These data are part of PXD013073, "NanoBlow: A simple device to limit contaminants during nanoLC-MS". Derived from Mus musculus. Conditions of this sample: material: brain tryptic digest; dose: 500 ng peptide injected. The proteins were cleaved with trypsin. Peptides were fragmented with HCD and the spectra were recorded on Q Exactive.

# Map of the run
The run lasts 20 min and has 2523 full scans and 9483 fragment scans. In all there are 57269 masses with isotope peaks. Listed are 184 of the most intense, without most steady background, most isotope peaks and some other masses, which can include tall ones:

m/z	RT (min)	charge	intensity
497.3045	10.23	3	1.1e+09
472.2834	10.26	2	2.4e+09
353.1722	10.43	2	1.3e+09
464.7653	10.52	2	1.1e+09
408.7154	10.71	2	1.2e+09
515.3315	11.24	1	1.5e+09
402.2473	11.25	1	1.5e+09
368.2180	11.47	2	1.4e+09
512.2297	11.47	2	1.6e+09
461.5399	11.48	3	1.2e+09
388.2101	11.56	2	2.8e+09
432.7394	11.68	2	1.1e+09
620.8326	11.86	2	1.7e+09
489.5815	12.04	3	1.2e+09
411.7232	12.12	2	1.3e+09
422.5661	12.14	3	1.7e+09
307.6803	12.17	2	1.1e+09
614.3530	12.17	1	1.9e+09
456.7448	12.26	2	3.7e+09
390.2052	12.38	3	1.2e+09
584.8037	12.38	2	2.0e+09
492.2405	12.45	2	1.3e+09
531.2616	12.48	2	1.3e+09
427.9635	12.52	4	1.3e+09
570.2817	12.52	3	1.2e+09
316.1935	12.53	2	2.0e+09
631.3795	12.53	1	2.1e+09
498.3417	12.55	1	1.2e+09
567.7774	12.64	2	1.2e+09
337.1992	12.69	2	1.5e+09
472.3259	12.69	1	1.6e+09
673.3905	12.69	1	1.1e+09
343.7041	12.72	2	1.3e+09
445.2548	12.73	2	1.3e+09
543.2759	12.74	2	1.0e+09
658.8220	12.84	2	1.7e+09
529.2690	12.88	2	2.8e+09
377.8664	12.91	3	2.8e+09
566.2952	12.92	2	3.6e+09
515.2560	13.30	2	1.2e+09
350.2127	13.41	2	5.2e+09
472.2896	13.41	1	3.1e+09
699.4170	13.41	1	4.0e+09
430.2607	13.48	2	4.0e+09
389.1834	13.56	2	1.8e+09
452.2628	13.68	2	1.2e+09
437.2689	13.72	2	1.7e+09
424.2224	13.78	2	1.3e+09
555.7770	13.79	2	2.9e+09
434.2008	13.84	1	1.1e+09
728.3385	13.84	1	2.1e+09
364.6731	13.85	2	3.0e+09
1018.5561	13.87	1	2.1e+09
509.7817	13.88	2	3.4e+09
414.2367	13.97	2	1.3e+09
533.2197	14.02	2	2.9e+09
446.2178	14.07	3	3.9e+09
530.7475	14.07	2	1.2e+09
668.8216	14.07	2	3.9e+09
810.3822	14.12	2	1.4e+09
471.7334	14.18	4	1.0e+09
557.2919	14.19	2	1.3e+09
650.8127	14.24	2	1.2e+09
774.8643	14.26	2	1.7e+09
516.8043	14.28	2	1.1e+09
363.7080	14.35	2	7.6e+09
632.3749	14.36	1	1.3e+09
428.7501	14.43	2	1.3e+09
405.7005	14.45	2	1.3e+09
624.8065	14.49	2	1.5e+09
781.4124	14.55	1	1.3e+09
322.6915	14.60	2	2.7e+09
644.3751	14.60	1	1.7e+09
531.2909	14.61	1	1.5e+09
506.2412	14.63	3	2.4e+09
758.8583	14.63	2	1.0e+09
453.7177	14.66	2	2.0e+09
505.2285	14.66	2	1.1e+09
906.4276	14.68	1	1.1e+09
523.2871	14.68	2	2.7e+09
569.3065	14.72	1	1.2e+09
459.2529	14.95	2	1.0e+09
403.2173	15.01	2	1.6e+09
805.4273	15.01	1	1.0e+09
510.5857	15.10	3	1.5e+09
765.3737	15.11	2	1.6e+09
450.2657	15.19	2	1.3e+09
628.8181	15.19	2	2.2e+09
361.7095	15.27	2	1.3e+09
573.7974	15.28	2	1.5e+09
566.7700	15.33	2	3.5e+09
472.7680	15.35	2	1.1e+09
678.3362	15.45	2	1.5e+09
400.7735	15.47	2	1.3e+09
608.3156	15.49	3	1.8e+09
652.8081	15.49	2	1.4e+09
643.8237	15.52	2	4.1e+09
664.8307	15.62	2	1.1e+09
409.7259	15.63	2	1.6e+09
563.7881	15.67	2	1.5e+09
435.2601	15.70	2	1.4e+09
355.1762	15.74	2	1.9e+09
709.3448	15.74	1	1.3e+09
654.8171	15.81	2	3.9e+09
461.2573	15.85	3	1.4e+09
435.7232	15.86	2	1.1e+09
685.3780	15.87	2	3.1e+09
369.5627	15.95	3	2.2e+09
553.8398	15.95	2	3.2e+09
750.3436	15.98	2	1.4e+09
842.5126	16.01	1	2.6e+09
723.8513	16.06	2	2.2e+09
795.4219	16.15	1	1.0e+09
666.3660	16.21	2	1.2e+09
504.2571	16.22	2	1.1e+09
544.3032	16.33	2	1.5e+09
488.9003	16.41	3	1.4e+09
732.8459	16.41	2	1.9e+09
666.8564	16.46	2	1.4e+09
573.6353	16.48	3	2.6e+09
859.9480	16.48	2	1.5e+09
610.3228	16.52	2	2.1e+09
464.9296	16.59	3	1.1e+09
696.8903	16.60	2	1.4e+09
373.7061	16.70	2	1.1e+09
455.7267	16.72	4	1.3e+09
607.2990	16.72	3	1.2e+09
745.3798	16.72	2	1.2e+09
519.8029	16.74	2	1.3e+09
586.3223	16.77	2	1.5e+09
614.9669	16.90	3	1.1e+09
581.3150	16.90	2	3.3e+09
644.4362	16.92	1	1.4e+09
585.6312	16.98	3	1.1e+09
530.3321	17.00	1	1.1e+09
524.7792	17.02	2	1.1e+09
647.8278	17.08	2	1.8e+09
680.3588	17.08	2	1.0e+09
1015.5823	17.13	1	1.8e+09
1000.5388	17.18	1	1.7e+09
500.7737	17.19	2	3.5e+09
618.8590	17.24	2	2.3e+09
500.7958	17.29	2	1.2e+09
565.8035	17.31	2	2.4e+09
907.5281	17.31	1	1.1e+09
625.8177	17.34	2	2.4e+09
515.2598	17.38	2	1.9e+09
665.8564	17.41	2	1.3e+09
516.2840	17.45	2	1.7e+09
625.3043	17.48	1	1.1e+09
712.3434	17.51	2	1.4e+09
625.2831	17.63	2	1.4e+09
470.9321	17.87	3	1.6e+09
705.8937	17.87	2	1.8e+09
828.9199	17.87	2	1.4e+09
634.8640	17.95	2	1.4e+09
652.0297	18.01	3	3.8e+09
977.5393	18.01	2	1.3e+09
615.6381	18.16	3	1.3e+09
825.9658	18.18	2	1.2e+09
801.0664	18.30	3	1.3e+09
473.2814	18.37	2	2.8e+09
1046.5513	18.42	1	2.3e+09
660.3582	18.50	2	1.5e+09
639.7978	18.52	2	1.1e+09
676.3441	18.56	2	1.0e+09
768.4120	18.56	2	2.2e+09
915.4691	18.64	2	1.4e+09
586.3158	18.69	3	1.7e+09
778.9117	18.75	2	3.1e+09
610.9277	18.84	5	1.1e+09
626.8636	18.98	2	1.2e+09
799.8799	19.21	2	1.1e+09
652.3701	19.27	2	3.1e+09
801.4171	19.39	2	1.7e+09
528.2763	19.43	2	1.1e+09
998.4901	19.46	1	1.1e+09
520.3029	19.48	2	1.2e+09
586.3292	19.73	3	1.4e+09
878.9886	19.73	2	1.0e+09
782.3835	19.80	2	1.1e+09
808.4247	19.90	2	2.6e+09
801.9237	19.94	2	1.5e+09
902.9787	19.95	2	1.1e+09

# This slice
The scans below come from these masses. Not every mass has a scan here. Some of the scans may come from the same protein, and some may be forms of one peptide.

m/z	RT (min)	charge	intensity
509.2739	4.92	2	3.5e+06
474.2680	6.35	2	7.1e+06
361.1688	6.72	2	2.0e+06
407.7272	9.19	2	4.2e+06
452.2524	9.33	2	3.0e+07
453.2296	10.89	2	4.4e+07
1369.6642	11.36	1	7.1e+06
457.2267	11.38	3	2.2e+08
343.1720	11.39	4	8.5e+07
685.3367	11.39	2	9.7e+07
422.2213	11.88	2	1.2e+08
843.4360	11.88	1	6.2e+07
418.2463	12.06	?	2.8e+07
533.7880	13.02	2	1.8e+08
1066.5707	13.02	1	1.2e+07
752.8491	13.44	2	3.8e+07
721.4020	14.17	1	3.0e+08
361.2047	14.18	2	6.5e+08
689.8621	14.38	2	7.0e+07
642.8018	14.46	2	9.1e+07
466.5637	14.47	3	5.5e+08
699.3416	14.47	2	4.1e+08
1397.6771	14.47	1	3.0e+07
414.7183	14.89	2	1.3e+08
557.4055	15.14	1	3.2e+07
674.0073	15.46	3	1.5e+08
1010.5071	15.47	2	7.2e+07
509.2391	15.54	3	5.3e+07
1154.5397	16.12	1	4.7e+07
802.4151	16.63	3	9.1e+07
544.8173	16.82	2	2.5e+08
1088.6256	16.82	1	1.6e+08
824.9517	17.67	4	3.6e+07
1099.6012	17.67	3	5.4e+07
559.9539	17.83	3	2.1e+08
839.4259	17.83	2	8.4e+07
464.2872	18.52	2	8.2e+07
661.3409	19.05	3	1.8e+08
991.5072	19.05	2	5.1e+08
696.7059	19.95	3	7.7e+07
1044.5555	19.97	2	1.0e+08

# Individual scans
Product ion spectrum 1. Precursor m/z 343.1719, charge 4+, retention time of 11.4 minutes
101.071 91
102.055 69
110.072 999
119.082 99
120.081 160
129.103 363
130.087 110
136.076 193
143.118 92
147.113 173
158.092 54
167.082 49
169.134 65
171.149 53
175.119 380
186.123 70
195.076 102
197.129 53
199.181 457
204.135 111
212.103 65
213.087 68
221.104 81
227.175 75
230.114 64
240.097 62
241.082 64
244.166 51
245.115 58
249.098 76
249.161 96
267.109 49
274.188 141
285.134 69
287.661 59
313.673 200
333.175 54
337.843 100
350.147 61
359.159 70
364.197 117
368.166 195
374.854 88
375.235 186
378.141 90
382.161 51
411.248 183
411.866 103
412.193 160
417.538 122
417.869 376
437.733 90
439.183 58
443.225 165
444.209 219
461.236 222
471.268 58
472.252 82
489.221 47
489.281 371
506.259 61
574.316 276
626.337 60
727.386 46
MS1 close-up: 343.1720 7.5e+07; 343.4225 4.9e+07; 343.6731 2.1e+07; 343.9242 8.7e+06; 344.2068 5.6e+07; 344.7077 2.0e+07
Ranking:
  TQEHFTHNTVR: 99%
Identified fragments:
y1	175.119
y2	274.188
y3	375.235
y4	489.281
y5	626.337
y5(2+)	313.673
y6	727.386
y6(2+)	364.197
y7(2+)	437.733
y8(2+)	506.259
y8(3+)	337.843
b2	230.114
b3	359.159
y1-NH3	158.092
y4-H2O	471.268
y4-NH3	472.252
b2-H2O	212.103
b2-NH3	213.087
b4-NH3(2+)	240.097
b8-H2O(2+)	489.221
imm Q	101.071
imm E	102.055
imm H	110.072
imm F	120.081

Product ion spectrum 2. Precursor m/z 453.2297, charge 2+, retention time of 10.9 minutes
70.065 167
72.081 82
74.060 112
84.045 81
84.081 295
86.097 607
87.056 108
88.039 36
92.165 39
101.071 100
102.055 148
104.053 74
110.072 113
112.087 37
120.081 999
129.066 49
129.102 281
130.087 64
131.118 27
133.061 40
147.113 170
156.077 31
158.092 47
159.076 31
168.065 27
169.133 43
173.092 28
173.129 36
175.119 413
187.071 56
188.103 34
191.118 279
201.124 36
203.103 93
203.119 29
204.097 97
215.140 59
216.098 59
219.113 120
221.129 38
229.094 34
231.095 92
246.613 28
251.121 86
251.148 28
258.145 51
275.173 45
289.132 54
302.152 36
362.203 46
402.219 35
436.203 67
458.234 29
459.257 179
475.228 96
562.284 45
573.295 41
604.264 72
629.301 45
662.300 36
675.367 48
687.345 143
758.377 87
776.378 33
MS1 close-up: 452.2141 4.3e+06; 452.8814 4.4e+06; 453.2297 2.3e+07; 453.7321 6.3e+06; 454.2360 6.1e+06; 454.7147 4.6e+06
Ranking:
  FANNPSQK: 99%
Identified fragments:
y1	147.113
y2	275.173
y3	362.203
y4	459.257
y5	573.295
y6	687.345
y7	758.377
b2	219.113
y1-H2O	129.102
y1-NH3	130.087
y2-NH3	258.145
y4-H2O(2+)	221.129
a2	191.118
imm P	70.065
imm Q-NH3	84.045
imm K-NH3	84.081
imm N	87.056
imm Q	101.071
imm F	120.081

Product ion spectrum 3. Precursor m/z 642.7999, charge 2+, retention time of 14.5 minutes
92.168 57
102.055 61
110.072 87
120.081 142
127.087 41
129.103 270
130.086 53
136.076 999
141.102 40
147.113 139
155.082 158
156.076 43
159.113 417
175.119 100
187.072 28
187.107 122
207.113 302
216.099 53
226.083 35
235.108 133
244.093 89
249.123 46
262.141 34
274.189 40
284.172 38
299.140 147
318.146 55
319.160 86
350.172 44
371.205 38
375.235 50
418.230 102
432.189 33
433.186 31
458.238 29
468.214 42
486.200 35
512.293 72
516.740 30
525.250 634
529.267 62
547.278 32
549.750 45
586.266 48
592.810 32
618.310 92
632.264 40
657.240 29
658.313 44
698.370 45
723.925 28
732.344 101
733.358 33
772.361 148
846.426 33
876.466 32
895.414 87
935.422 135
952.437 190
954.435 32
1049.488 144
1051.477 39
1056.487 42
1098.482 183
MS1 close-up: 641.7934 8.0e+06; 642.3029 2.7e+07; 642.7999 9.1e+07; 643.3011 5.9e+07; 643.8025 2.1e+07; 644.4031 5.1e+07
Ranking:
  SVYYNEASSHK: 99%
Identified fragments:
y1	147.113
y2	284.172
y3	371.205
y4	458.238
y5	529.267
y6	658.313
y7	772.361
y8	935.422
y8(2+)	468.214
y9	1098.482
y9(2+)	549.750
b2	187.107
b3	350.172
y1-H2O	129.103
y1-NH3	130.086
a2	159.113
imm E	102.055
imm H	110.072
imm Y	136.076

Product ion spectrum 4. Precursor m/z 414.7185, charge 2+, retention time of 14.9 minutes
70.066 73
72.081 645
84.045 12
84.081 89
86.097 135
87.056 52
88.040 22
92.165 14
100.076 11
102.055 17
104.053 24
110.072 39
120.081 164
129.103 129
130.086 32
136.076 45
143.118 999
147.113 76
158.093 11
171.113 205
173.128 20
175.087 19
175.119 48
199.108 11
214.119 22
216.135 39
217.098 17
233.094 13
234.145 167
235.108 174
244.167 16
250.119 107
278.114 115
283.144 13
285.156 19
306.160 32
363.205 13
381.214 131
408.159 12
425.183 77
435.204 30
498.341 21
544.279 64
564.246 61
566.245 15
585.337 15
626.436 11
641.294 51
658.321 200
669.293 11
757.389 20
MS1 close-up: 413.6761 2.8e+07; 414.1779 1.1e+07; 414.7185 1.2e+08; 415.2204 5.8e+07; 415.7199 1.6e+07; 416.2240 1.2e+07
Ranking:
  AVNYFSK: 99%
Identified fragments:
y1	147.113
y2	234.145
y3	381.214
y4	544.279
y5	658.321
y6	757.389
b2	171.113
b3	285.156
y1-H2O	129.103
y1-NH3	130.086
y2-H2O	216.135
y3-H2O	363.205
y5-NH3	641.294
a2	143.118
int(VN)	214.119
int(FS-H2O)	217.098
int(FS)	235.108
int(NY-CO)	250.119
int(NY)	278.114
int(NYF)	425.183
imm V	72.081
imm K-NH3	84.081
imm N	87.056
imm F	120.081
imm Y	136.076

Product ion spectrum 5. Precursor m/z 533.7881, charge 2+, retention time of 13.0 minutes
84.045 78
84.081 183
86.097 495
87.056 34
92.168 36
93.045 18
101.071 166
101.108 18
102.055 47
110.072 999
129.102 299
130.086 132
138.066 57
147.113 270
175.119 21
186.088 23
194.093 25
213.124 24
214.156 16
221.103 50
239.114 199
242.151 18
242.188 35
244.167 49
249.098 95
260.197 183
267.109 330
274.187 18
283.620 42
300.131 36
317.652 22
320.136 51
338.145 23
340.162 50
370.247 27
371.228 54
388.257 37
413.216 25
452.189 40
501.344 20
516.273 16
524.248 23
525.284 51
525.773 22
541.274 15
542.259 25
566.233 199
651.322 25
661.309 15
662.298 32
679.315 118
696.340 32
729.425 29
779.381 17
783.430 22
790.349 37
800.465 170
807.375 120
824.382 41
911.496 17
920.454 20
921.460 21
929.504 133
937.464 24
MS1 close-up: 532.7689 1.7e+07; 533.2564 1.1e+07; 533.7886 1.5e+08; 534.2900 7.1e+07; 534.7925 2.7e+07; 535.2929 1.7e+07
Ranking:
  HEANNLQLK: 99%
Identified fragments:
y1	147.113
y2	260.197
y3	388.257
y4	501.344
y6	729.425
y7	800.465
y8	929.504
b2	267.109
b3	338.145
b4	452.189
b5	566.233
b5(2+)	283.620
b6	679.315
b6(2+)	340.162
b7	807.375
b8	920.454
y1-H2O	129.102
y1-NH3	130.086
y2-H2O	242.188
y3-H2O	370.247
y3-NH3	371.228
y7-NH3	783.430
y8-H2O	911.496
b2-H2O	249.098
b3-H2O	320.136
b6-H2O	661.309
b7-NH3	790.349
a2	239.114
a6	651.322
a7	779.381
int(AN)	186.088
int(LQ-CO)	214.156
int(LQ)	242.151
int(ANN)	300.131
int(ANNL)	413.216
imm E-H2O	84.045
imm K-NH3	84.081
imm L/I	86.097
imm N	87.056
imm Q	101.071
imm K	101.108
imm E	102.055
imm H	110.072
b8 M+1	921.460

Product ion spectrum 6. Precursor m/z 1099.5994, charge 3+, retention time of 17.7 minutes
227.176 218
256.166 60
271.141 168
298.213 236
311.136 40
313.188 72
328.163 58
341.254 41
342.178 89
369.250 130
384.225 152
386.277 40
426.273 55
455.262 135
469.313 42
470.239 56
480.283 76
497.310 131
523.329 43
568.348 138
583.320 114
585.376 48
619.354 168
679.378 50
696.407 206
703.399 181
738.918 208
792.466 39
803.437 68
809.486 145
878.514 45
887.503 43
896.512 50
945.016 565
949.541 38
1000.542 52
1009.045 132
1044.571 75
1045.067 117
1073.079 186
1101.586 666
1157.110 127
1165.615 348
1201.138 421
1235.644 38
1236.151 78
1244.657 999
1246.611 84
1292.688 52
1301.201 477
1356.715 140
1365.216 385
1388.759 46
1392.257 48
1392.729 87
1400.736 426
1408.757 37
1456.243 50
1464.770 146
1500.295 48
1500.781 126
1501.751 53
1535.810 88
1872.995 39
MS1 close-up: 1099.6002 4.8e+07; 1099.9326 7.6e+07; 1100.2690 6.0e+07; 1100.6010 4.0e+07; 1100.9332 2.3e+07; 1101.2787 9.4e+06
Ranking:
  ILAAQAQLSAQGGAQPSVEAPAPPRPTATQLTR: 99%
Identified fragments:
y8	887.503
y11(2+)	619.354
y13(2+)	703.399
y14(2+)	738.918
y15(2+)	803.437
y18(2+)	945.016
y19(2+)	1009.045
y20(2+)	1044.571
y21(2+)	1073.079
y22(2+)	1101.586
y23(2+)	1165.615
y24(2+)	1201.138
y25(2+)	1244.657
y26(2+)	1301.201
y27(2+)	1365.216
y28(2+)	1400.736
y29(2+)	1464.770
y30(2+)	1500.295
y31(2+)	1535.810
b2	227.176
b3	298.213
b4	369.250
b5	497.310
b6	568.348
b7	696.407
b8	809.486
b9	896.512
b15	1408.757
y13-NH3	1388.759
y19-NH3(2+)	1000.542
y23-NH3(2+)	1157.110
y25-H2O(2+)	1235.644
y25-NH3(2+)	1236.151
y26-NH3(2+)	1292.688
y27-NH3(2+)	1356.715
y29-NH3(2+)	1456.243
b5-NH3	480.283
b7-NH3	679.378
b8-NH3	792.466
b9-H2O	878.514
b10-H2O	949.541
a4	341.254
a5	469.313
int(LAA)	256.166
int(AAQ)	271.141
int(AQL)	313.188
int(QAQ)	328.163
int(AAQA)	342.178
int(LAAQ)	384.225
y20(2+) M+1	1045.067

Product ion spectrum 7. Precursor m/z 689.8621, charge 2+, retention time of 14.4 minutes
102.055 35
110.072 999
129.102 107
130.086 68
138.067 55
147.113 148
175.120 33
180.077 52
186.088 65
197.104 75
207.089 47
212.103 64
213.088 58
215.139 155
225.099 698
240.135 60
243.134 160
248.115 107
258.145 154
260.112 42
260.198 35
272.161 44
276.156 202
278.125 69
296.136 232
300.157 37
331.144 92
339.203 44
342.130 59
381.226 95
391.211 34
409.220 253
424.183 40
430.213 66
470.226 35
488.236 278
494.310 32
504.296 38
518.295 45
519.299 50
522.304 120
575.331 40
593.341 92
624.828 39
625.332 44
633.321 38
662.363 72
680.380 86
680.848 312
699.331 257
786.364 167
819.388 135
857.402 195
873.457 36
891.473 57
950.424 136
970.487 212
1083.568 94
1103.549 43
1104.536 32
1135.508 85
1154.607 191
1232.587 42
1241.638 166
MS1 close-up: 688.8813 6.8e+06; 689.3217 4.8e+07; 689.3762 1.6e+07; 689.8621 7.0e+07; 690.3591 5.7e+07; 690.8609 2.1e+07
Ranking:
  KEDFLLLEDEK: 90%
Identified fragments:
y1	147.113
y2	276.156
b2	258.145
b5	633.321
b9	1103.549
b10	1232.587
y1-H2O	129.102
y1-NH3	130.086
y9-NH3	1104.536
b2-H2O	240.135
p-H2O(2+)	680.848
imm E	102.055
Probably co-isolated: LEGQMGEDGNSIK, 2+, precursor 689.32. Ions: b2 243.134, y2 260.198, b3 300.157, y5 518.295, y8 819.388, y9 950.424, y11 1135.508

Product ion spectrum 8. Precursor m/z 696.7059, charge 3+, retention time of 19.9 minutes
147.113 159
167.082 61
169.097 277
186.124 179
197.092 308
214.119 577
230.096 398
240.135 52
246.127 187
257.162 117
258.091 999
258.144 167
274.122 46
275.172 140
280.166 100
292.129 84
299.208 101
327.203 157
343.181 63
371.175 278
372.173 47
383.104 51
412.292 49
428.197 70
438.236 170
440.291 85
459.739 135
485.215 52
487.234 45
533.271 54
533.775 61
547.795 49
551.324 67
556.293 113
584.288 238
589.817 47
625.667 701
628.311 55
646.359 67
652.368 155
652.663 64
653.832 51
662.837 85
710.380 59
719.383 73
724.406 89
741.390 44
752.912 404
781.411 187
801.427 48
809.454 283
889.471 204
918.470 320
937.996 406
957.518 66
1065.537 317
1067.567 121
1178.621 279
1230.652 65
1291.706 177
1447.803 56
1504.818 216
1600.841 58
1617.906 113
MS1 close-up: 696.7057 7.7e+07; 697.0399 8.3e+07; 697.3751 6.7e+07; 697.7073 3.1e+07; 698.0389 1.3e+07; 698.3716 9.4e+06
Ranking:
  VNPC[Carbamidomethyl]IGGVILFHETLYQK: 99%
Identified fragments:
y1	147.113
y2	275.172
y3	438.236
y4	551.324
y5	652.368
y6	781.411
y7	918.470
y7(2+)	459.739
y8	1065.537
y8(2+)	533.271
y9	1178.621
y9(2+)	589.817
y10	1291.706
y10(2+)	646.359
y12	1447.803
y12(2+)	724.406
y13	1504.818
y13(2+)	752.912
y14	1617.906
y14(2+)	809.454
y15(2+)	889.471
y16(2+)	937.996
y16(3+)	625.667
b2	214.119
b5	584.288
y2-H2O	257.162
y2-NH3	258.144
b2-NH3	197.092
a2	186.124
a5	556.293
int(PC[Carbamidomethyl]-CO)	230.096
int(C[Carbamidomethyl]I-CO)	246.127
int(PC[Carbamidomethyl])	258.091
int(C[Carbamidomethyl]I)	274.122
int(YQ)	292.129
int(IGGV)	327.203
int(PC[Carbamidomethyl]I)	371.175
int(PC[Carbamidomethyl]IG)	428.197
int(NPC[Carbamidomethyl]I)	485.215
y8(2+) M+1	533.775

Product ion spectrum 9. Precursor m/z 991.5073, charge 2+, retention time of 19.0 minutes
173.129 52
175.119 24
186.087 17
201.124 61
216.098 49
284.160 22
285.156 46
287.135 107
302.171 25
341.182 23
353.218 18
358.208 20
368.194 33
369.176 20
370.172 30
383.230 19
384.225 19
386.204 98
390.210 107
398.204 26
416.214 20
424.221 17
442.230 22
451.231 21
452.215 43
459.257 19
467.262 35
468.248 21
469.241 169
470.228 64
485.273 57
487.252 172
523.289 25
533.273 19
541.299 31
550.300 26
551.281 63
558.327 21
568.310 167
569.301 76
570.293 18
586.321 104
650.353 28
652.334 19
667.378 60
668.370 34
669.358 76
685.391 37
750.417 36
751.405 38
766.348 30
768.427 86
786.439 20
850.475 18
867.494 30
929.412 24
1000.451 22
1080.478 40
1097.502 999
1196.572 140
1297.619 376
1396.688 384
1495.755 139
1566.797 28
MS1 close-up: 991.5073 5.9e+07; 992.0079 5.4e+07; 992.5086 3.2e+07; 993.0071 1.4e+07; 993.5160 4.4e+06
Ranking:
  TVTNAVVTVPAYFNDSQR: 99%
Identified fragments:
y1	175.119
y3	390.210
y6	766.348
y7	929.412
y8	1000.451
y9	1097.502
y10	1196.572
y11	1297.619
y12	1396.688
y13	1495.755
y14	1566.797
b2	201.124
b3	302.171
b4	416.214
b5	487.252
b6	586.321
b7	685.391
b8	786.439
y9-NH3	1080.478
b3-H2O	284.160
b4-H2O	398.204
b5-H2O	469.241
b5-NH3	470.228
b6-H2O	568.310
b7-H2O	667.378
b8-H2O	768.427
b9-H2O	867.494
a2	173.129
a5	459.257
a6	558.327
int(NA)	186.087
int(TN)	216.098
int(NAV)	285.156
int(TNA)	287.135
int(NAVV)	384.225
int(VTNA)	386.204

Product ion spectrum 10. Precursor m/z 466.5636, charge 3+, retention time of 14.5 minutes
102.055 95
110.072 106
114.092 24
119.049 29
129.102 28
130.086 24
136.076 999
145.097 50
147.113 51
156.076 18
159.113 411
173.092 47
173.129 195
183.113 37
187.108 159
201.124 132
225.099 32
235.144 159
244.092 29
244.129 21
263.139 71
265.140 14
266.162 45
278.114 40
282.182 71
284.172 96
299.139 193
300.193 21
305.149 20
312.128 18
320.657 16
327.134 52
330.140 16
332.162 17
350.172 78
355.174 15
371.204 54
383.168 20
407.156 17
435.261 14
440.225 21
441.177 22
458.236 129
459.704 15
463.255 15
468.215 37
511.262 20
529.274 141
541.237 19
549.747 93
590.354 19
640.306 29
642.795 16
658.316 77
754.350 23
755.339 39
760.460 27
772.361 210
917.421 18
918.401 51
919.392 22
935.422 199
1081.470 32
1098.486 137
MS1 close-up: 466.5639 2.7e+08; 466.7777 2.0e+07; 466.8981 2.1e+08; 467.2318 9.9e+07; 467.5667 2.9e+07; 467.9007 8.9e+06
Relative to scan 3, this peptide measures about 113.08 Da heavier. The peaks in common include that scan's y4, y5, y6, y7, y8, y8(2+), y9 and y9(2+). Shifted by that mass: scan 3's b2 to 300.193 (b3 here), b3 to 463.255 (b4 here).
Ranking:
  ISVYYNEASSHK: 99%
Identified fragments:
y1	147.113
y2	284.172
y3	371.204
y4	458.236
y5	529.274
y5(2+)	265.140
y6	658.316
y7	772.361
y8	935.422
y8(2+)	468.215
y9	1098.486
y9(2+)	549.747
y11(2+)	642.795
b2	201.124
b3	300.193
b4	463.255
y1-H2O	129.102
y1-NH3	130.086
y2-H2O	266.162
y4-H2O	440.225
y5-H2O	511.262
y6-H2O	640.306
y6-H2O(2+)	320.657
y7-H2O	754.350
y7-NH3	755.339
y8-H2O	917.421
y8-NH3	918.401
y8-NH3(2+)	459.704
y9-NH3	1081.470
y9-NH3(2+)	541.237
b2-H2O	183.113
b3-H2O	282.182
a2	173.129
a4	435.261
int(SV-CO)	159.113
int(SV)	187.108
int(SH)	225.099
int(VY-CO)	235.144
int(NE)	244.092
int(VY)	263.139
int(YN)	278.114
int(YY-CO)	299.139
int(SSH)	312.128
int(YY)	327.134
int(SVY-H2O)	332.162
int(SVY)	350.172
int(ASSH)	383.168
int(YNE)	407.156
int(YYN)	441.177
imm E	102.055
imm H	110.072
imm Y	136.076

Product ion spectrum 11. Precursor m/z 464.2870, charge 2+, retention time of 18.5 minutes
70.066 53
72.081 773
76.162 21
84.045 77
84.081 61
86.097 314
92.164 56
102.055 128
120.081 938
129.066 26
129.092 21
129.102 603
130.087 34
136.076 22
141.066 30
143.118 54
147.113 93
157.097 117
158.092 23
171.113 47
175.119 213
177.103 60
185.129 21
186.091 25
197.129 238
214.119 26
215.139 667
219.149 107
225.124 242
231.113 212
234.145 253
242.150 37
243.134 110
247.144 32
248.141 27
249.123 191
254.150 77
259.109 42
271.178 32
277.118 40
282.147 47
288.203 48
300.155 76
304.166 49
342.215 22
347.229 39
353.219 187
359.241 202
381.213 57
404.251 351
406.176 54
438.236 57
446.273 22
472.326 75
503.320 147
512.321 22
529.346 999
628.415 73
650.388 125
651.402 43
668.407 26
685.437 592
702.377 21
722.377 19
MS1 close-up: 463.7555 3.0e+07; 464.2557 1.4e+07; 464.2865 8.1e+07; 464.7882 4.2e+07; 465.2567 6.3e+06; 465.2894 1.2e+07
Ranking:
  ELGVGLALR: 99%
Identified fragments:
y1	175.119
y2	288.203
y3	359.241
y4	472.326
y5	529.346
y6	628.415
y7	685.437
b2	243.134
b3	300.155
y1-NH3	158.092
y2-NH3	271.178
y3-NH3	342.215
y5-NH3	512.321
y7-NH3	668.407
b2-H2O	225.124
b3-H2O	282.147
b4-H2O	381.213
b5-H2O	438.236
a1	102.055
a2	215.139
int(GV-CO)	129.102
int(LG-CO)	143.118
int(GV)	157.097
int(LG)	171.113
int(LA)	185.129
int(GVG)	214.119
int(GLA)	242.150
imm V	72.081
imm E-H2O	84.045
imm L/I	86.097

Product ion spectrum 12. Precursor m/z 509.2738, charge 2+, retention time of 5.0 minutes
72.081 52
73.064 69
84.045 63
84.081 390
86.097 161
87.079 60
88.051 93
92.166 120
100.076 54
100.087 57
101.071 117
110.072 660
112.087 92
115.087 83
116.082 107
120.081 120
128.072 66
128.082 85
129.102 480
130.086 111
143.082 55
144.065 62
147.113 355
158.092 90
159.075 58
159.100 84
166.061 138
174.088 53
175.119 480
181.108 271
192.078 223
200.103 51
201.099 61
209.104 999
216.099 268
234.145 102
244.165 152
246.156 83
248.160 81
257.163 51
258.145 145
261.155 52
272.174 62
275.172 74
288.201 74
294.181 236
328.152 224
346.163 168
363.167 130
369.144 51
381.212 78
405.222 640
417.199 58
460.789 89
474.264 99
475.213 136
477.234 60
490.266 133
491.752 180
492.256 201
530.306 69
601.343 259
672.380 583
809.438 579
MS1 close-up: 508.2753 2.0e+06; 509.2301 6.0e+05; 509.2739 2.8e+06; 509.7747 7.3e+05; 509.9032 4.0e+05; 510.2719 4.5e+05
Ranking:
  AHHAAGQAVR: 99%
Identified fragments:
y1	175.119
y5	530.306
y6	601.343
y7	672.380
y8	809.438
y8(2+)	405.222
b2	209.104
b3	346.163
b4	417.199
y1-NH3	158.092
y2-NH3	257.163
b3-H2O	328.152
a2	181.108
int(AA-CO)	115.087
int(AA)	143.082
int(QA)	200.103
imm V	72.081
imm Q-NH3	84.045
imm Q	101.071
imm H	110.072
imm R-NH3	112.087

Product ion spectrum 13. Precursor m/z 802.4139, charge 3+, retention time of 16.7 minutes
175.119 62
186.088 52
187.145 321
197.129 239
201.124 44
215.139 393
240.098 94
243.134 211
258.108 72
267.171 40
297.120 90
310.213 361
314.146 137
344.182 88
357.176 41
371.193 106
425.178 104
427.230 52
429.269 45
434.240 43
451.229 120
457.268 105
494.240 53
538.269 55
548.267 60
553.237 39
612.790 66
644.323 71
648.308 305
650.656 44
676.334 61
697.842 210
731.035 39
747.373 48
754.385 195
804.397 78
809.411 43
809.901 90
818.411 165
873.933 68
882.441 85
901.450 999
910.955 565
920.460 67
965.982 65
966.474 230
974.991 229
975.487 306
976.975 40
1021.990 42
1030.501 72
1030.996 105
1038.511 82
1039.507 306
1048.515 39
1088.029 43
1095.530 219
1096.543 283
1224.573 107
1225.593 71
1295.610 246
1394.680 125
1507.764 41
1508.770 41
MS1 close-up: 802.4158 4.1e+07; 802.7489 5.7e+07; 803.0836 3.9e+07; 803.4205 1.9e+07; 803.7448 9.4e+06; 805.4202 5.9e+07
Ranking:
  LTLEQGQQLVAEGHPGANQASTR: 99%
Identified fragments:
y1	175.119
y4	434.240
y6	676.334
y7	747.373
y8	804.397
y9	901.450
y9(2+)	451.229
y10	1038.511
y11	1095.530
y11(2+)	548.267
y12	1224.573
y12(2+)	612.790
y13	1295.610
y13(2+)	648.308
y14	1394.680
y14(2+)	697.842
y15	1507.764
y15(2+)	754.385
y16(2+)	818.411
y17(2+)	882.441
y18(2+)	910.955
y19(2+)	974.991
y20(2+)	1039.507
y21(3+)	731.035
b2	215.139
b4	457.268
y16-H2O(2+)	809.411
y16-NH3(2+)	809.901
y17-NH3(2+)	873.933
y19-H2O(2+)	965.982
y19-NH3(2+)	966.474
y20-H2O(2+)	1030.501
y20-NH3(2+)	1030.996
b2-H2O	197.129
b3-H2O	310.213
a2	187.145
a4	429.269
int(QG)	186.088
int(EQ-H2O)	240.098
int(LE)	243.134
int(EQ)	258.108
int(QGQ)	314.146
int(TLE)	344.182
int(VAEG)	357.176
int(LEQ)	371.193
int(GQQL)	427.230
y19(2+) M+1	975.487
y11 M+1	1096.543
y15 M+1	1508.770

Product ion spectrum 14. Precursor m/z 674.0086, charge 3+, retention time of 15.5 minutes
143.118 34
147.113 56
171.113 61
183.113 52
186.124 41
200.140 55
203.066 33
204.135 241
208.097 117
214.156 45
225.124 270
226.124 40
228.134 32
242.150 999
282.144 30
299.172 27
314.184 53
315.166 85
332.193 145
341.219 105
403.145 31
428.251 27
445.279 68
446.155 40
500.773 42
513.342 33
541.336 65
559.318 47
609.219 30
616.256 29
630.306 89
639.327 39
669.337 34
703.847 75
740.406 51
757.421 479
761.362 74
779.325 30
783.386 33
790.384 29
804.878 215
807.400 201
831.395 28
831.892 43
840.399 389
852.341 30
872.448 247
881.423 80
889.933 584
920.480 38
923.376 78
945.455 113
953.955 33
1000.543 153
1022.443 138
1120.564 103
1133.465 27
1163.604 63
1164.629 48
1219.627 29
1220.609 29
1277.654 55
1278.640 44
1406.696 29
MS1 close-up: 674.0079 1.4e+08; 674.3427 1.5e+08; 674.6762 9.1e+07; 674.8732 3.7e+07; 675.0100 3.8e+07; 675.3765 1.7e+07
Ranking:
  LQVASDENYKDPTNLQGK: 99%
Identified fragments:
y1	147.113
y2	204.135
y3	332.193
y4	445.279
y5	559.318
y7	757.421
y8	872.448
y9	1000.543
y9(2+)	500.773
y10	1163.604
y11	1277.654
y11(2+)	639.327
y12	1406.696
y12(2+)	703.847
y13(2+)	761.362
y14(2+)	804.878
y15(2+)	840.399
y16(2+)	889.933
y17(2+)	953.955
b2	242.150
b3	341.219
y2-H2O	186.124
y3-H2O	314.184
y3-NH3	315.166
y4-NH3	428.251
y15-H2O(2+)	831.395
y15-NH3(2+)	831.892
y16-NH3(2+)	881.423
y17-NH3(2+)	945.455
b2-NH3	225.124
a2	214.156
int(VA-CO)	143.118
int(VA)	171.113
int(QV-CO)	200.140
int(SD)	203.066
int(QV)	228.134
int(QVA)	299.172
int(ASDE)	403.145
int(SDEN)	446.155
b2-NH3 M+1	226.124

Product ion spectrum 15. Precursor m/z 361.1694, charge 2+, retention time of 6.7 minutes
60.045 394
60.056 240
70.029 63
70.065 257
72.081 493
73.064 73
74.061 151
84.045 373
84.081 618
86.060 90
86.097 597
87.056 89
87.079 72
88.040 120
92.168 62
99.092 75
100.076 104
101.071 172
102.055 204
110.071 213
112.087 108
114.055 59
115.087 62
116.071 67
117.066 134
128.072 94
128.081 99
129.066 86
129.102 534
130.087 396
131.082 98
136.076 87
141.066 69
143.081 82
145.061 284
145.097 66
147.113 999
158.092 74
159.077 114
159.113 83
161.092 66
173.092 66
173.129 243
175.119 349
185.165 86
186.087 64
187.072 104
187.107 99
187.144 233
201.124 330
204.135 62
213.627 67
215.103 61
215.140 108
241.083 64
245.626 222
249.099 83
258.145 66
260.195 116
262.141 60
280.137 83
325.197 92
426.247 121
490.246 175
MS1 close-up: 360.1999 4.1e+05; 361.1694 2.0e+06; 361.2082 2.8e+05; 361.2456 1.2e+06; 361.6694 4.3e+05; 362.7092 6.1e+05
Ranking:
  SGSPM[Oxidation]AR: 95%
Identified fragments:
y1	175.119
y4	490.246
y4(2+)	245.626
b2	145.061
y1-NH3	158.092
y4-CH4SO	426.247
y4-CH4SO(2+)	213.627
y5-H2O(2+)	280.137
a1	60.045
a2	117.066
imm P	70.065
imm R-NH3	112.087

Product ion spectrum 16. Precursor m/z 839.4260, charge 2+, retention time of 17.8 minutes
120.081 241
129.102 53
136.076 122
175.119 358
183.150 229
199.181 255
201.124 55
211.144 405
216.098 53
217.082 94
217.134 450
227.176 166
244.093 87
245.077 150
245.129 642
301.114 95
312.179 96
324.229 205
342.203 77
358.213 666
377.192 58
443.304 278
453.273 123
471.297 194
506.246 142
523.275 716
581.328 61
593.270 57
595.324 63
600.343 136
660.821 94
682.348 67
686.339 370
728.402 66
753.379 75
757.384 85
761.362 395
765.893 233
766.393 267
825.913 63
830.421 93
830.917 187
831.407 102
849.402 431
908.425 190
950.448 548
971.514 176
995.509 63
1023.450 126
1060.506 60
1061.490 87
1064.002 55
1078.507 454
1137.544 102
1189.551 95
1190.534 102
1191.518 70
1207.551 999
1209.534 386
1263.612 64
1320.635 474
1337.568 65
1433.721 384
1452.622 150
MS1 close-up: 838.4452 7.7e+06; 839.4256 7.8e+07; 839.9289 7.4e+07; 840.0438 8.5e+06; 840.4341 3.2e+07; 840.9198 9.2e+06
Ranking:
  FPLIEQTYYPNHR: 99%
Identified fragments:
y1	175.119
y2	312.179
y4	523.275
y5	686.339
y6	849.402
y7	950.448
y8	1078.507
y9	1207.551
y10	1320.635
y10(2+)	660.821
y11	1433.721
y12(2+)	765.893
b2	245.129
b3	358.213
b4	471.297
b5	600.343
b6	728.402
y4-NH3	506.246
y8-H2O	1060.506
y8-NH3	1061.490
y9-H2O	1189.551
y9-NH3	1190.534
y12-NH3(2+)	757.384
a2	217.134
a4	443.304
p-H2O(2+)	830.421
p-NH3(2+)	830.917
int(PL-CO)	183.150
int(LI-CO)	199.181
int(PL)	211.144
int(LI)	227.176
int(PLI)	324.229
int(PLIE)	453.273
int(PLIEQ)	581.328
imm F	120.081
imm Y	136.076
y12(2+) M+1	766.393

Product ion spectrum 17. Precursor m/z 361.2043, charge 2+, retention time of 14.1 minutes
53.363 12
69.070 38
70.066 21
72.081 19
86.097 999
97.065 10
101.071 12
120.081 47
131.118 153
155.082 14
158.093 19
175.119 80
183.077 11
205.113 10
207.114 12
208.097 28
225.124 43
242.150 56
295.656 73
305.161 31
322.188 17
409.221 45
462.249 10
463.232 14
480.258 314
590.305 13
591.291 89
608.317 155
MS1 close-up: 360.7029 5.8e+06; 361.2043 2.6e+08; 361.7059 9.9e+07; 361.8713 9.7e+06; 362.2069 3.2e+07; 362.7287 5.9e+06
Ranking:
  AGLASFR: 98%
Identified fragments:
y1	175.119
y2	322.188
y3	409.221
y4	480.258
b3	242.150
y1-NH3	158.093
y2-NH3	305.161
y4-H2O	462.249
y4-NH3	463.232
a2	101.071
imm L/I	86.097
imm F	120.081

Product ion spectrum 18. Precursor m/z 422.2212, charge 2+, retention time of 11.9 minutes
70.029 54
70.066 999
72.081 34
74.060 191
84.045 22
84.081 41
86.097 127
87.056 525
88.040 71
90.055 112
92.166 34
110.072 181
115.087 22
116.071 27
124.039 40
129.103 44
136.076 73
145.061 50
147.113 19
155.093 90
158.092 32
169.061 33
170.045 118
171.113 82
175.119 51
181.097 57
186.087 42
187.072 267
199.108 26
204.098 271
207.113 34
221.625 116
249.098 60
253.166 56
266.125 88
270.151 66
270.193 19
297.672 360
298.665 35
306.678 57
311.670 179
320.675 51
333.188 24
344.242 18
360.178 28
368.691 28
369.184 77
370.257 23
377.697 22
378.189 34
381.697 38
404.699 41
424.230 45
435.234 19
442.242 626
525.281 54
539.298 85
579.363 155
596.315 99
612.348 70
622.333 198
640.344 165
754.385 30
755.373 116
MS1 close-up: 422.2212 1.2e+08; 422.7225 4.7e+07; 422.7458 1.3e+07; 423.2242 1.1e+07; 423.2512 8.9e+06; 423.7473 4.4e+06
Ranking:
  LRGDPTNA: 95%
Identified fragments:
y1	90.055
y2	204.098
b2	270.193
b4	442.242
b4(2+)	221.625
b5	539.298
b5(2+)	270.151
b6	640.344
b6(2+)	320.675
b7	754.385
b7(2+)	377.697
y2-H2O	186.087
y2-NH3	187.072
b2-NH3	253.166
b4-H2O	424.230
b6-H2O	622.333
b6-H2O(2+)	311.670
b7-H2O(2+)	368.691
b7-NH3(2+)	369.184
a6	612.348
int(PT-CO)	171.113
int(PT-H2O)	181.097
int(PT)	199.108
imm P	70.066
imm T	74.060
imm L/I	86.097
imm N	87.056
imm D	88.040

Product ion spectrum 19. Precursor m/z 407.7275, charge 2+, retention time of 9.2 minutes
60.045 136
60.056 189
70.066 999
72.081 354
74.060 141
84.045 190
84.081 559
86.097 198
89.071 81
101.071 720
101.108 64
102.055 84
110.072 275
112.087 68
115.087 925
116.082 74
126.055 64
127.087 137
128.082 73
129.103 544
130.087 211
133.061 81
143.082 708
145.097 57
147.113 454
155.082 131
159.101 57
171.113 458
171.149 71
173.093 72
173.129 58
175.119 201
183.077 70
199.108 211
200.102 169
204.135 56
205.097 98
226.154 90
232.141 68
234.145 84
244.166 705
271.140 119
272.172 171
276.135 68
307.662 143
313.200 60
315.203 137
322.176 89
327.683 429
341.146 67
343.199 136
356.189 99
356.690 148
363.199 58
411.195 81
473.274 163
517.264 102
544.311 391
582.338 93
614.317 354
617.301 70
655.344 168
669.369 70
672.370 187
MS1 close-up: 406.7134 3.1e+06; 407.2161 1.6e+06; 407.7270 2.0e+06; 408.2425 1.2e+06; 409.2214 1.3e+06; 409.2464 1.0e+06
Ranking:
  AAQASAAPK: 99%
Identified fragments:
y1	147.113
y2	244.166
y3	315.203
y5	473.274
y6	544.311
y7	672.370
b2	143.082
b3	271.140
y1-H2O	129.103
y1-NH3	130.087
y2-H2O	226.154
y7-NH3	655.344
y7-H2O(2+)	327.683
y8-H2O(2+)	363.199
b5-H2O	411.195
a2	115.087
int(AQ)	200.102
imm S	60.045
imm P	70.066
imm Q-NH3	84.045
imm K-NH3	84.081
imm Q	101.071
imm K	101.108

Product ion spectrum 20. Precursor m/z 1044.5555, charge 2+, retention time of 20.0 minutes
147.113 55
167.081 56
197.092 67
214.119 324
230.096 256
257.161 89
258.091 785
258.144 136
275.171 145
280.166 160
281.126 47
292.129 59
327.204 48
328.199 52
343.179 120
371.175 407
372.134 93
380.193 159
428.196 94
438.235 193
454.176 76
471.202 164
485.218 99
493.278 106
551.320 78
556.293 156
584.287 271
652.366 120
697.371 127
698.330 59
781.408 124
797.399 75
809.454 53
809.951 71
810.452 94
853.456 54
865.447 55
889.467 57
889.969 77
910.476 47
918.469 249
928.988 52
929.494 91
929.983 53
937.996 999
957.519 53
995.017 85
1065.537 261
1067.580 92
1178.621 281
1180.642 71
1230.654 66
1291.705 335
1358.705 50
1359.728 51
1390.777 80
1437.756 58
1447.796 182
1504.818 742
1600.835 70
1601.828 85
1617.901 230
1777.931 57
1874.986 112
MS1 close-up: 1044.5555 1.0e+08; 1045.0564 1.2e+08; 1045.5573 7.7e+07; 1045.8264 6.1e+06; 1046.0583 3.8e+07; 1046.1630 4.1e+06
Same neutral mass as scan 8, at another charge and at about the same time. Shared peaks include that scan's y9, y10, y12, y13, y14, y14(2+), y15(2+) and y16(2+).
Ranking:
  VNPC[Carbamidomethyl]IGGVILFHETLYQK: 99%
Identified fragments:
y1	147.113
y2	275.171
y3	438.235
y4	551.320
y5	652.366
y6	781.408
y7	918.469
y8	1065.537
y9	1178.621
y10	1291.705
y11	1390.777
y12	1447.796
y13	1504.818
y14	1617.901
y14(2+)	809.454
y15	1777.931
y15(2+)	889.467
y16	1874.986
y16(2+)	937.996
y17(2+)	995.017
b2	214.119
b4	471.202
b5	584.287
b7	698.330
b8	797.399
b9	910.476
y2-H2O	257.161
y2-NH3	258.144
y16-H2O(2+)	928.988
b2-NH3	197.092
b4-NH3	454.176
a5	556.293
int(PC[Carbamidomethyl]-CO)	230.096
int(PC[Carbamidomethyl])	258.091
int(YQ)	292.129
int(IGGV)	327.204
int(PC[Carbamidomethyl]I)	371.175
int(NPC[Carbamidomethyl])	372.134
int(PC[Carbamidomethyl]IG)	428.196
int(NPC[Carbamidomethyl]I)	485.218
y14(2+) M+1	809.951
y14(2+) M+2	810.452
y15(2+) M+1	889.969
y16-H2O(2+) M+1	929.494

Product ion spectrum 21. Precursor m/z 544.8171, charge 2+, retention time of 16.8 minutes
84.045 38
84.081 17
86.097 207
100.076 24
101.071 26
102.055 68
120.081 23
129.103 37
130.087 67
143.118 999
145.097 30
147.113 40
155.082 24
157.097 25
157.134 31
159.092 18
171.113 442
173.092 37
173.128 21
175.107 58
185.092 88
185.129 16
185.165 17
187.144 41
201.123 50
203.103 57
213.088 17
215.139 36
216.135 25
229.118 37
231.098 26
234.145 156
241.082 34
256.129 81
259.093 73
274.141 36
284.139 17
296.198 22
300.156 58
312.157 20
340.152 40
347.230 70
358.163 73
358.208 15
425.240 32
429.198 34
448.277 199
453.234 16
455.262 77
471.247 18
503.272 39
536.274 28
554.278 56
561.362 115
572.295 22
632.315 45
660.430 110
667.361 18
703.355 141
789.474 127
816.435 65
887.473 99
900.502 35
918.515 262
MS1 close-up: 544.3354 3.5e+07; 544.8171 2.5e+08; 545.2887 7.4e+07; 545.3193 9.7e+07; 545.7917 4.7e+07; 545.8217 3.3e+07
Ranking:
  AVEEVITISK: 99%
Identified fragments:
y1	147.113
y2	234.145
y3	347.230
y4	448.277
y5	561.362
y6	660.430
y7	789.474
y8	918.515
b2	171.113
b3	300.156
b4	429.198
y1-H2O	129.103
y1-NH3	130.087
y2-H2O	216.135
y8-H2O	900.502
a2	143.118
int(IS-CO)	173.128
int(IT-CO)	187.144
int(IS)	201.123
int(IT)	215.139
int(VE)	229.118
int(EE-CO)	231.098
int(EE-H2O)	241.082
int(EE)	259.093
int(VEE-H2O)	340.152
int(VEE)	358.163
int(EEVI)	471.247
imm E-H2O	84.045
imm K-NH3	84.081
imm L/I	86.097
imm E	102.055

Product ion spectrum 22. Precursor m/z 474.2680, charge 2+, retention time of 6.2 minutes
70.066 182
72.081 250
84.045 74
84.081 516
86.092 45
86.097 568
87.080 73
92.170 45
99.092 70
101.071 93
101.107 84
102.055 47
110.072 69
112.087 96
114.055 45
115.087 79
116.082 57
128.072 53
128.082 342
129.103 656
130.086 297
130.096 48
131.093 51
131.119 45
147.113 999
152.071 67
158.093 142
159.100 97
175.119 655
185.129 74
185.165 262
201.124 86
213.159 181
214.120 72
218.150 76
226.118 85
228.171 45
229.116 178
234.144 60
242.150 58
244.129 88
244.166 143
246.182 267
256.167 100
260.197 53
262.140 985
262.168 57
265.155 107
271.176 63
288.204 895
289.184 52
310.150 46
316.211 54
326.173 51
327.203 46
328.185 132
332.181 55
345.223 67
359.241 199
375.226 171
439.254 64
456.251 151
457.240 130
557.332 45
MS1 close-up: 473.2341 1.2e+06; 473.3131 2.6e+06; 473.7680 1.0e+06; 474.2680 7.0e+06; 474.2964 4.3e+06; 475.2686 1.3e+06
Ranking: no confident match

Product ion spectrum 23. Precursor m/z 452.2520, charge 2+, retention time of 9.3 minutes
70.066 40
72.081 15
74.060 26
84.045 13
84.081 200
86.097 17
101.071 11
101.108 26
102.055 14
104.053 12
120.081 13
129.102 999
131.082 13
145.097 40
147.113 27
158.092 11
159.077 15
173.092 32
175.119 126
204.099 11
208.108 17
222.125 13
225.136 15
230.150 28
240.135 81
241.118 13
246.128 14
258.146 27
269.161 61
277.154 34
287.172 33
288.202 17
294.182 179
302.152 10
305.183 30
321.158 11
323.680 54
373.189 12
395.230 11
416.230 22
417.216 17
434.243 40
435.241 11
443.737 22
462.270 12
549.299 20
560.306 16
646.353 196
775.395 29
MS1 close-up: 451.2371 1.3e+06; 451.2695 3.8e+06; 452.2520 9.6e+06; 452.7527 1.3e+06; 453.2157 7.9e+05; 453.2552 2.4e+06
Ranking:
  KEPSTVSR: 99%
Identified fragments:
y1	175.119
y4	462.270
y5	549.299
y6	646.353
y6(2+)	323.680
y7	775.395
b2	258.146
y1-NH3	158.092
b2-H2O	240.135
b2-NH3	241.118
a1	101.108
a2	230.150
p-NH3(2+)	443.737
imm P	70.066
imm V	72.081
imm T	74.060
imm E-H2O	84.045
imm K-NH3	84.081
imm E	102.055

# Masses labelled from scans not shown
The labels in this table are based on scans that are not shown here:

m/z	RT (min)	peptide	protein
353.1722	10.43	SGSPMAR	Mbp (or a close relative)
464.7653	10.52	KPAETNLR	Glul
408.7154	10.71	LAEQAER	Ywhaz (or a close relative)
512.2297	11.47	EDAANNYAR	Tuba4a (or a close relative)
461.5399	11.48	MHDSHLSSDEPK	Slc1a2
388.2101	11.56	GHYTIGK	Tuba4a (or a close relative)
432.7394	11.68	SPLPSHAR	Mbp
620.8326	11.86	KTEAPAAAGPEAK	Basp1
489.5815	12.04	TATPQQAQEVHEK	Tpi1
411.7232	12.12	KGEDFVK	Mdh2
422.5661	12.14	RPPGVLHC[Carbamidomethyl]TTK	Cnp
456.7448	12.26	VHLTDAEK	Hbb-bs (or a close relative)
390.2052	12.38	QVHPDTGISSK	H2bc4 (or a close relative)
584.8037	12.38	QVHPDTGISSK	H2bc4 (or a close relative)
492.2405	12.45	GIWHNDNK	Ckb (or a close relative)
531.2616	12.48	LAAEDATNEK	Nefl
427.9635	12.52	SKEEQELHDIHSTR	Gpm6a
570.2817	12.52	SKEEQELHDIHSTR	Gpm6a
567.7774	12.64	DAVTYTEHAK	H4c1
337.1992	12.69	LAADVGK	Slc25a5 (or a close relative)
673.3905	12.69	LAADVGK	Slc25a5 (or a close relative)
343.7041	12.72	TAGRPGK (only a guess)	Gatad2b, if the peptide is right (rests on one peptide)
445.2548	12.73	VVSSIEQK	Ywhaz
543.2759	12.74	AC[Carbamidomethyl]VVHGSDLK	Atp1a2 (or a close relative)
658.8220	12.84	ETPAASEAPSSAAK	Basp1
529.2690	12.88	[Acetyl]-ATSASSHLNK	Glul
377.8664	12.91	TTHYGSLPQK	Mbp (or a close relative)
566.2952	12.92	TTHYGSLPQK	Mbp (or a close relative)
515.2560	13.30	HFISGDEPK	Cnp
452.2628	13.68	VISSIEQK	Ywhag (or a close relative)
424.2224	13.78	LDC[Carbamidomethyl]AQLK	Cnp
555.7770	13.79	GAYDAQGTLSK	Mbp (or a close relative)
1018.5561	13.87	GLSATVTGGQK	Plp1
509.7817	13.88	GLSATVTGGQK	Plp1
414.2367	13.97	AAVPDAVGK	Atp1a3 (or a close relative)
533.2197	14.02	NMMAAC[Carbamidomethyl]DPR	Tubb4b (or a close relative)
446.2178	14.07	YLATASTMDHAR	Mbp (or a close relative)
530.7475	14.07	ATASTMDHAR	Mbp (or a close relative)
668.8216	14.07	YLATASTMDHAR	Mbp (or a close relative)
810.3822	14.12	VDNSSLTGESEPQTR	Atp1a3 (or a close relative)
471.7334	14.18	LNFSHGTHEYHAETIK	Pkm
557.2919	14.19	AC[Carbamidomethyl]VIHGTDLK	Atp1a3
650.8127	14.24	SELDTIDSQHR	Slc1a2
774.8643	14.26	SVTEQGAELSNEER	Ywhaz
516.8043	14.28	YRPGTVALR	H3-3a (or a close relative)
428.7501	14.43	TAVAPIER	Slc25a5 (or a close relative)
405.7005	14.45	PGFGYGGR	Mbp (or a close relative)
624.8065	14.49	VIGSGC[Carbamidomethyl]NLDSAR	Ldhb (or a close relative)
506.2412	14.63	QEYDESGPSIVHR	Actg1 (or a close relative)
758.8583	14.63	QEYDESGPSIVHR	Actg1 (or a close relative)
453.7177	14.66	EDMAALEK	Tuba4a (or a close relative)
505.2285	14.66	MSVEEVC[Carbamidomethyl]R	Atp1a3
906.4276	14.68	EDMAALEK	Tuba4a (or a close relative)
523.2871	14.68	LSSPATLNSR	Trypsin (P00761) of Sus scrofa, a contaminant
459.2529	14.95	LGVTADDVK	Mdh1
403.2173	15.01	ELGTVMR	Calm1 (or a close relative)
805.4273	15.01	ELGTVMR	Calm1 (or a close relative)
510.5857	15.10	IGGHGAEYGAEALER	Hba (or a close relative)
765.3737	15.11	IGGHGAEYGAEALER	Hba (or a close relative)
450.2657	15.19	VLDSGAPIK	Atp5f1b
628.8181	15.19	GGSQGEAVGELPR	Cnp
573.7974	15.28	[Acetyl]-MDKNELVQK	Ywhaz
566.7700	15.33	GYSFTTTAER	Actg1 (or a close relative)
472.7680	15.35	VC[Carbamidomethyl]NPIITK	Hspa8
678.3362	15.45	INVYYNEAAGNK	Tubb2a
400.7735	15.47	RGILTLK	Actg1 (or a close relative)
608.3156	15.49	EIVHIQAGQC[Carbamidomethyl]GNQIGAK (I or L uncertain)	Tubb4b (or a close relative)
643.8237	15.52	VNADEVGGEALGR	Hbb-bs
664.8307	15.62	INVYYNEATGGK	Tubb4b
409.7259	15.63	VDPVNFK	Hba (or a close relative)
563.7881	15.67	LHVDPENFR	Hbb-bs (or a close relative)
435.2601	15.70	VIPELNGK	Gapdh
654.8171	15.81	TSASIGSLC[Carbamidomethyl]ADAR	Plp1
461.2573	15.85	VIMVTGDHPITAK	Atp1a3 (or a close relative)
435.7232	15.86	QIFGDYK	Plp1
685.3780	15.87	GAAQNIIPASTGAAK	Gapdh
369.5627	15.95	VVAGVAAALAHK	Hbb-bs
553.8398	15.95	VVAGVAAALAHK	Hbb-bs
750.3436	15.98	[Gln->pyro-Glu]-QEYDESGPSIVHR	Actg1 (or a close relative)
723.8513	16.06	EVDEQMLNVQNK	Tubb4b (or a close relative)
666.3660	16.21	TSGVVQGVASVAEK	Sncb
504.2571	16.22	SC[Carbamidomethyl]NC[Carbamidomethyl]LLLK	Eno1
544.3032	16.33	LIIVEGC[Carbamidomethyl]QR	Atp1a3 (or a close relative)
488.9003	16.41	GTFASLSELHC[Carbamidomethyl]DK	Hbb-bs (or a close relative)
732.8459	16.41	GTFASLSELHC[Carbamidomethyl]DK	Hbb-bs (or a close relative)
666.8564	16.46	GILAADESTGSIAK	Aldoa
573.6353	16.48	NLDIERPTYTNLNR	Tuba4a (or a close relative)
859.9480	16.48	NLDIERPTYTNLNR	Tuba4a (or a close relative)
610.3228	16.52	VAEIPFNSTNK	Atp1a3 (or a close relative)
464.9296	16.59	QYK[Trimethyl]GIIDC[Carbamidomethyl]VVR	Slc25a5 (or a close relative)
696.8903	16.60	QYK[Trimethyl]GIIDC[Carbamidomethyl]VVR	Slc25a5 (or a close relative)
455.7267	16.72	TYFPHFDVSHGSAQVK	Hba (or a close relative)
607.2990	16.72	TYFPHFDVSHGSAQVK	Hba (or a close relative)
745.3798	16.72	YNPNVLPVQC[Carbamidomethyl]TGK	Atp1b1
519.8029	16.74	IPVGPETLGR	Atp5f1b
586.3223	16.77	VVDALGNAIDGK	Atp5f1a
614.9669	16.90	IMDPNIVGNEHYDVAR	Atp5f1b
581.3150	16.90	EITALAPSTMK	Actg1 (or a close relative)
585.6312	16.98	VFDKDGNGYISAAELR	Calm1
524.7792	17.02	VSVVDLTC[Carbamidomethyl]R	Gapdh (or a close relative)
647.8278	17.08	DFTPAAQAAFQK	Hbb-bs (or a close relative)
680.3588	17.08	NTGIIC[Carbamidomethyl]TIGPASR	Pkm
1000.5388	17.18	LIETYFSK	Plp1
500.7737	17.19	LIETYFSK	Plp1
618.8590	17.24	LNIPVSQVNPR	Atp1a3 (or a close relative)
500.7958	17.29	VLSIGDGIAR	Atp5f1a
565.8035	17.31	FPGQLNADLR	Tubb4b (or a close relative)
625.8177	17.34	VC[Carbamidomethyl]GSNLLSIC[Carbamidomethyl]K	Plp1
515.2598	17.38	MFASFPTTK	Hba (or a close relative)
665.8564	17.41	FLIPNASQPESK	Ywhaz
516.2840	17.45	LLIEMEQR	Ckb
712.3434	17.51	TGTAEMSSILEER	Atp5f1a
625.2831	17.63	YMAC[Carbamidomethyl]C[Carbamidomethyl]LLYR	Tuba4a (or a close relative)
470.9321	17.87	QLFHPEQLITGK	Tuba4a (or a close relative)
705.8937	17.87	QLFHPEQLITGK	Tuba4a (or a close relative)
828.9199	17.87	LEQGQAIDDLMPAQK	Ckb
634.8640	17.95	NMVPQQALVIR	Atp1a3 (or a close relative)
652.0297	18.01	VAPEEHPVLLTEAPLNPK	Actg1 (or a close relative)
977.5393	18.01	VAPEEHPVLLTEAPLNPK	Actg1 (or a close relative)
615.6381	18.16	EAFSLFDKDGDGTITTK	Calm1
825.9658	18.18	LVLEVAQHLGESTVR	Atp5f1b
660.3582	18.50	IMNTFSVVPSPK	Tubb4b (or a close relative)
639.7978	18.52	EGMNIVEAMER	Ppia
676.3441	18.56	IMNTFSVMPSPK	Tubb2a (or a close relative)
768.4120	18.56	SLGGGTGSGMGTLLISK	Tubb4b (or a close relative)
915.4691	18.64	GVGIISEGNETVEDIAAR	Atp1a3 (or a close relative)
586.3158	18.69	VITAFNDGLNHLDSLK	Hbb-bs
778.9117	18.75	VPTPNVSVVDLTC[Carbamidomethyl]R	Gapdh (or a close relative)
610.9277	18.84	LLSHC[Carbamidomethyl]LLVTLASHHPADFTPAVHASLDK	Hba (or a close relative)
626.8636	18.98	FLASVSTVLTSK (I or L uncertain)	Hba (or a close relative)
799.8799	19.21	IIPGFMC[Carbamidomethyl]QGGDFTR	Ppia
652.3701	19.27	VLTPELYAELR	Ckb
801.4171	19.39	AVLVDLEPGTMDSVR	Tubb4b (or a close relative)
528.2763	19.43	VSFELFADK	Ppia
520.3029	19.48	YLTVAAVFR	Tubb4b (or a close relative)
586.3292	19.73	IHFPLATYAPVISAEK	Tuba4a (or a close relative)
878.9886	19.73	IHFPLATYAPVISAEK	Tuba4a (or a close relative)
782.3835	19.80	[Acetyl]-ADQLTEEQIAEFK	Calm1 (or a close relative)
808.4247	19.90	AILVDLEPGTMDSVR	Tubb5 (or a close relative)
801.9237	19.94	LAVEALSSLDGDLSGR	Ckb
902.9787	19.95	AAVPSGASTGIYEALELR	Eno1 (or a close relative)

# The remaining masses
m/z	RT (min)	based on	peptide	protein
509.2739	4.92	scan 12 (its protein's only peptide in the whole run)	AHHAAGQAVR	Clasp2 (rests on one peptide)
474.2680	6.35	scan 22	no label	-
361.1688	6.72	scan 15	SGSPM[Oxidation]AR	Mbp (or a close relative)
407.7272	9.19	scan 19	AAQASAAPK	Atp5f1b
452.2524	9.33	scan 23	KEPSTVSR	Map2
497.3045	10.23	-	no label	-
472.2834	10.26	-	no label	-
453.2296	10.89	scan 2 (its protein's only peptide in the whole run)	FANNPSQK	Elavl4 (or a close relative) (rests on one peptide)
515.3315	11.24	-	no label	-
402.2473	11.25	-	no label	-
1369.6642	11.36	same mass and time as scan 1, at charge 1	TQEHFTHNTVR	Ppp3ca
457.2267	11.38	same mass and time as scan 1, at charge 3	TQEHFTHNTVR	Ppp3ca
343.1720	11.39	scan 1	TQEHFTHNTVR	Ppp3ca
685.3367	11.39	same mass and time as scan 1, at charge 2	TQEHFTHNTVR	Ppp3ca
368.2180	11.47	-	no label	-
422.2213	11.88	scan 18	LRGDPTNA	Hk1
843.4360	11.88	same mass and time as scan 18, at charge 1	LRGDPTNA	Hk1
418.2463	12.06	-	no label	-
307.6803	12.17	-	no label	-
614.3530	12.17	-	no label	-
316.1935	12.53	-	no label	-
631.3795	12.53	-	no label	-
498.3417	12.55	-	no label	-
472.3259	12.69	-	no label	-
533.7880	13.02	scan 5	HEANNLQLK	Stip1
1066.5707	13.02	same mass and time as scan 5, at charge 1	HEANNLQLK	Stip1
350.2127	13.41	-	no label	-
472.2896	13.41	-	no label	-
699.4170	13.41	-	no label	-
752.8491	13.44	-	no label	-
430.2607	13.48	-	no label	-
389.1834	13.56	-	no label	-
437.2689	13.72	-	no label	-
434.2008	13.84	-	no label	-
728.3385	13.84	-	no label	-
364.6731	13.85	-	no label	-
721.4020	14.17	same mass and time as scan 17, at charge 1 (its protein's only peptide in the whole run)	AGLASFR	Obscn (rests on one peptide)
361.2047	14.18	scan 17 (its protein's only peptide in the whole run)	AGLASFR	Obscn (rests on one peptide)
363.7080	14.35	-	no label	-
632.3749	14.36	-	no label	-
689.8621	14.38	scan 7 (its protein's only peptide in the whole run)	KEDFLLLEDEK	Gtse1 (rests on one peptide)
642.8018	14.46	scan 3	SVYYNEASSHK	Tubb3
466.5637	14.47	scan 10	ISVYYNEASSHK	Tubb3
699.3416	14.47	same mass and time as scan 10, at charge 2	ISVYYNEASSHK	Tubb3
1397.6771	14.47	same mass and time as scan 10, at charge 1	ISVYYNEASSHK	Tubb3
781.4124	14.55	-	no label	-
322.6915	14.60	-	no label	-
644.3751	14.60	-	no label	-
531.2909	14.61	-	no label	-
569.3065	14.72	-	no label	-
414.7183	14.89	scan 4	AVNYFSK	Cltc
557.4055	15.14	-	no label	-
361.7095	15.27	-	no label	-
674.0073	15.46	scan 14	LQVASDENYKDPTNLQGK	Sptan1
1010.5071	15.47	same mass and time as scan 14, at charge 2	LQVASDENYKDPTNLQGK	Sptan1
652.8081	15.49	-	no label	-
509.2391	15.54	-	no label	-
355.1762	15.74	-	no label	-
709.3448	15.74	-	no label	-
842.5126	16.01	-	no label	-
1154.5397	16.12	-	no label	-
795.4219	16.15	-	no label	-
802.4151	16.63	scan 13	LTLEQGQQLVAEGHPGANQASTR	Sptbn2
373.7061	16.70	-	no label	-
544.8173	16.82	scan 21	AVEEVITISK	Nefm
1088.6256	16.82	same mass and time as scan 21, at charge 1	AVEEVITISK	Nefm
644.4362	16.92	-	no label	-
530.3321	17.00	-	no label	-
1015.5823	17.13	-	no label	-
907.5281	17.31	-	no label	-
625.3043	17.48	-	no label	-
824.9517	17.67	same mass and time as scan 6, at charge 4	ILAAQAQLSAQGGAQPSVEAPAPPRPTATQLTR	Slc25a22
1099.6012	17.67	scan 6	ILAAQAQLSAQGGAQPSVEAPAPPRPTATQLTR	Slc25a22
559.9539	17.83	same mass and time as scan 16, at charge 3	FPLIEQTYYPNHR	Syn2
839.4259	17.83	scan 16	FPLIEQTYYPNHR	Syn2
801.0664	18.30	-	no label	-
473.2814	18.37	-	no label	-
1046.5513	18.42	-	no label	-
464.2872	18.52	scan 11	ELGVGLALR	Fabp5
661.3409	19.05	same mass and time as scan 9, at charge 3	TVTNAVVTVPAYFNDSQR	Hspa8
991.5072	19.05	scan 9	TVTNAVVTVPAYFNDSQR	Hspa8
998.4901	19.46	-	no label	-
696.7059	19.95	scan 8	VNPC[Carbamidomethyl]IGGVILFHETLYQK	Aldoa
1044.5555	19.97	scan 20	VNPC[Carbamidomethyl]IGGVILFHETLYQK	Aldoa

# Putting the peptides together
- Scans 3 and 10: 2 peptides of Tubulin beta-3 chain (Tubb3, Q9ERD7). These scans cover residues 47-58 of its 450 residues.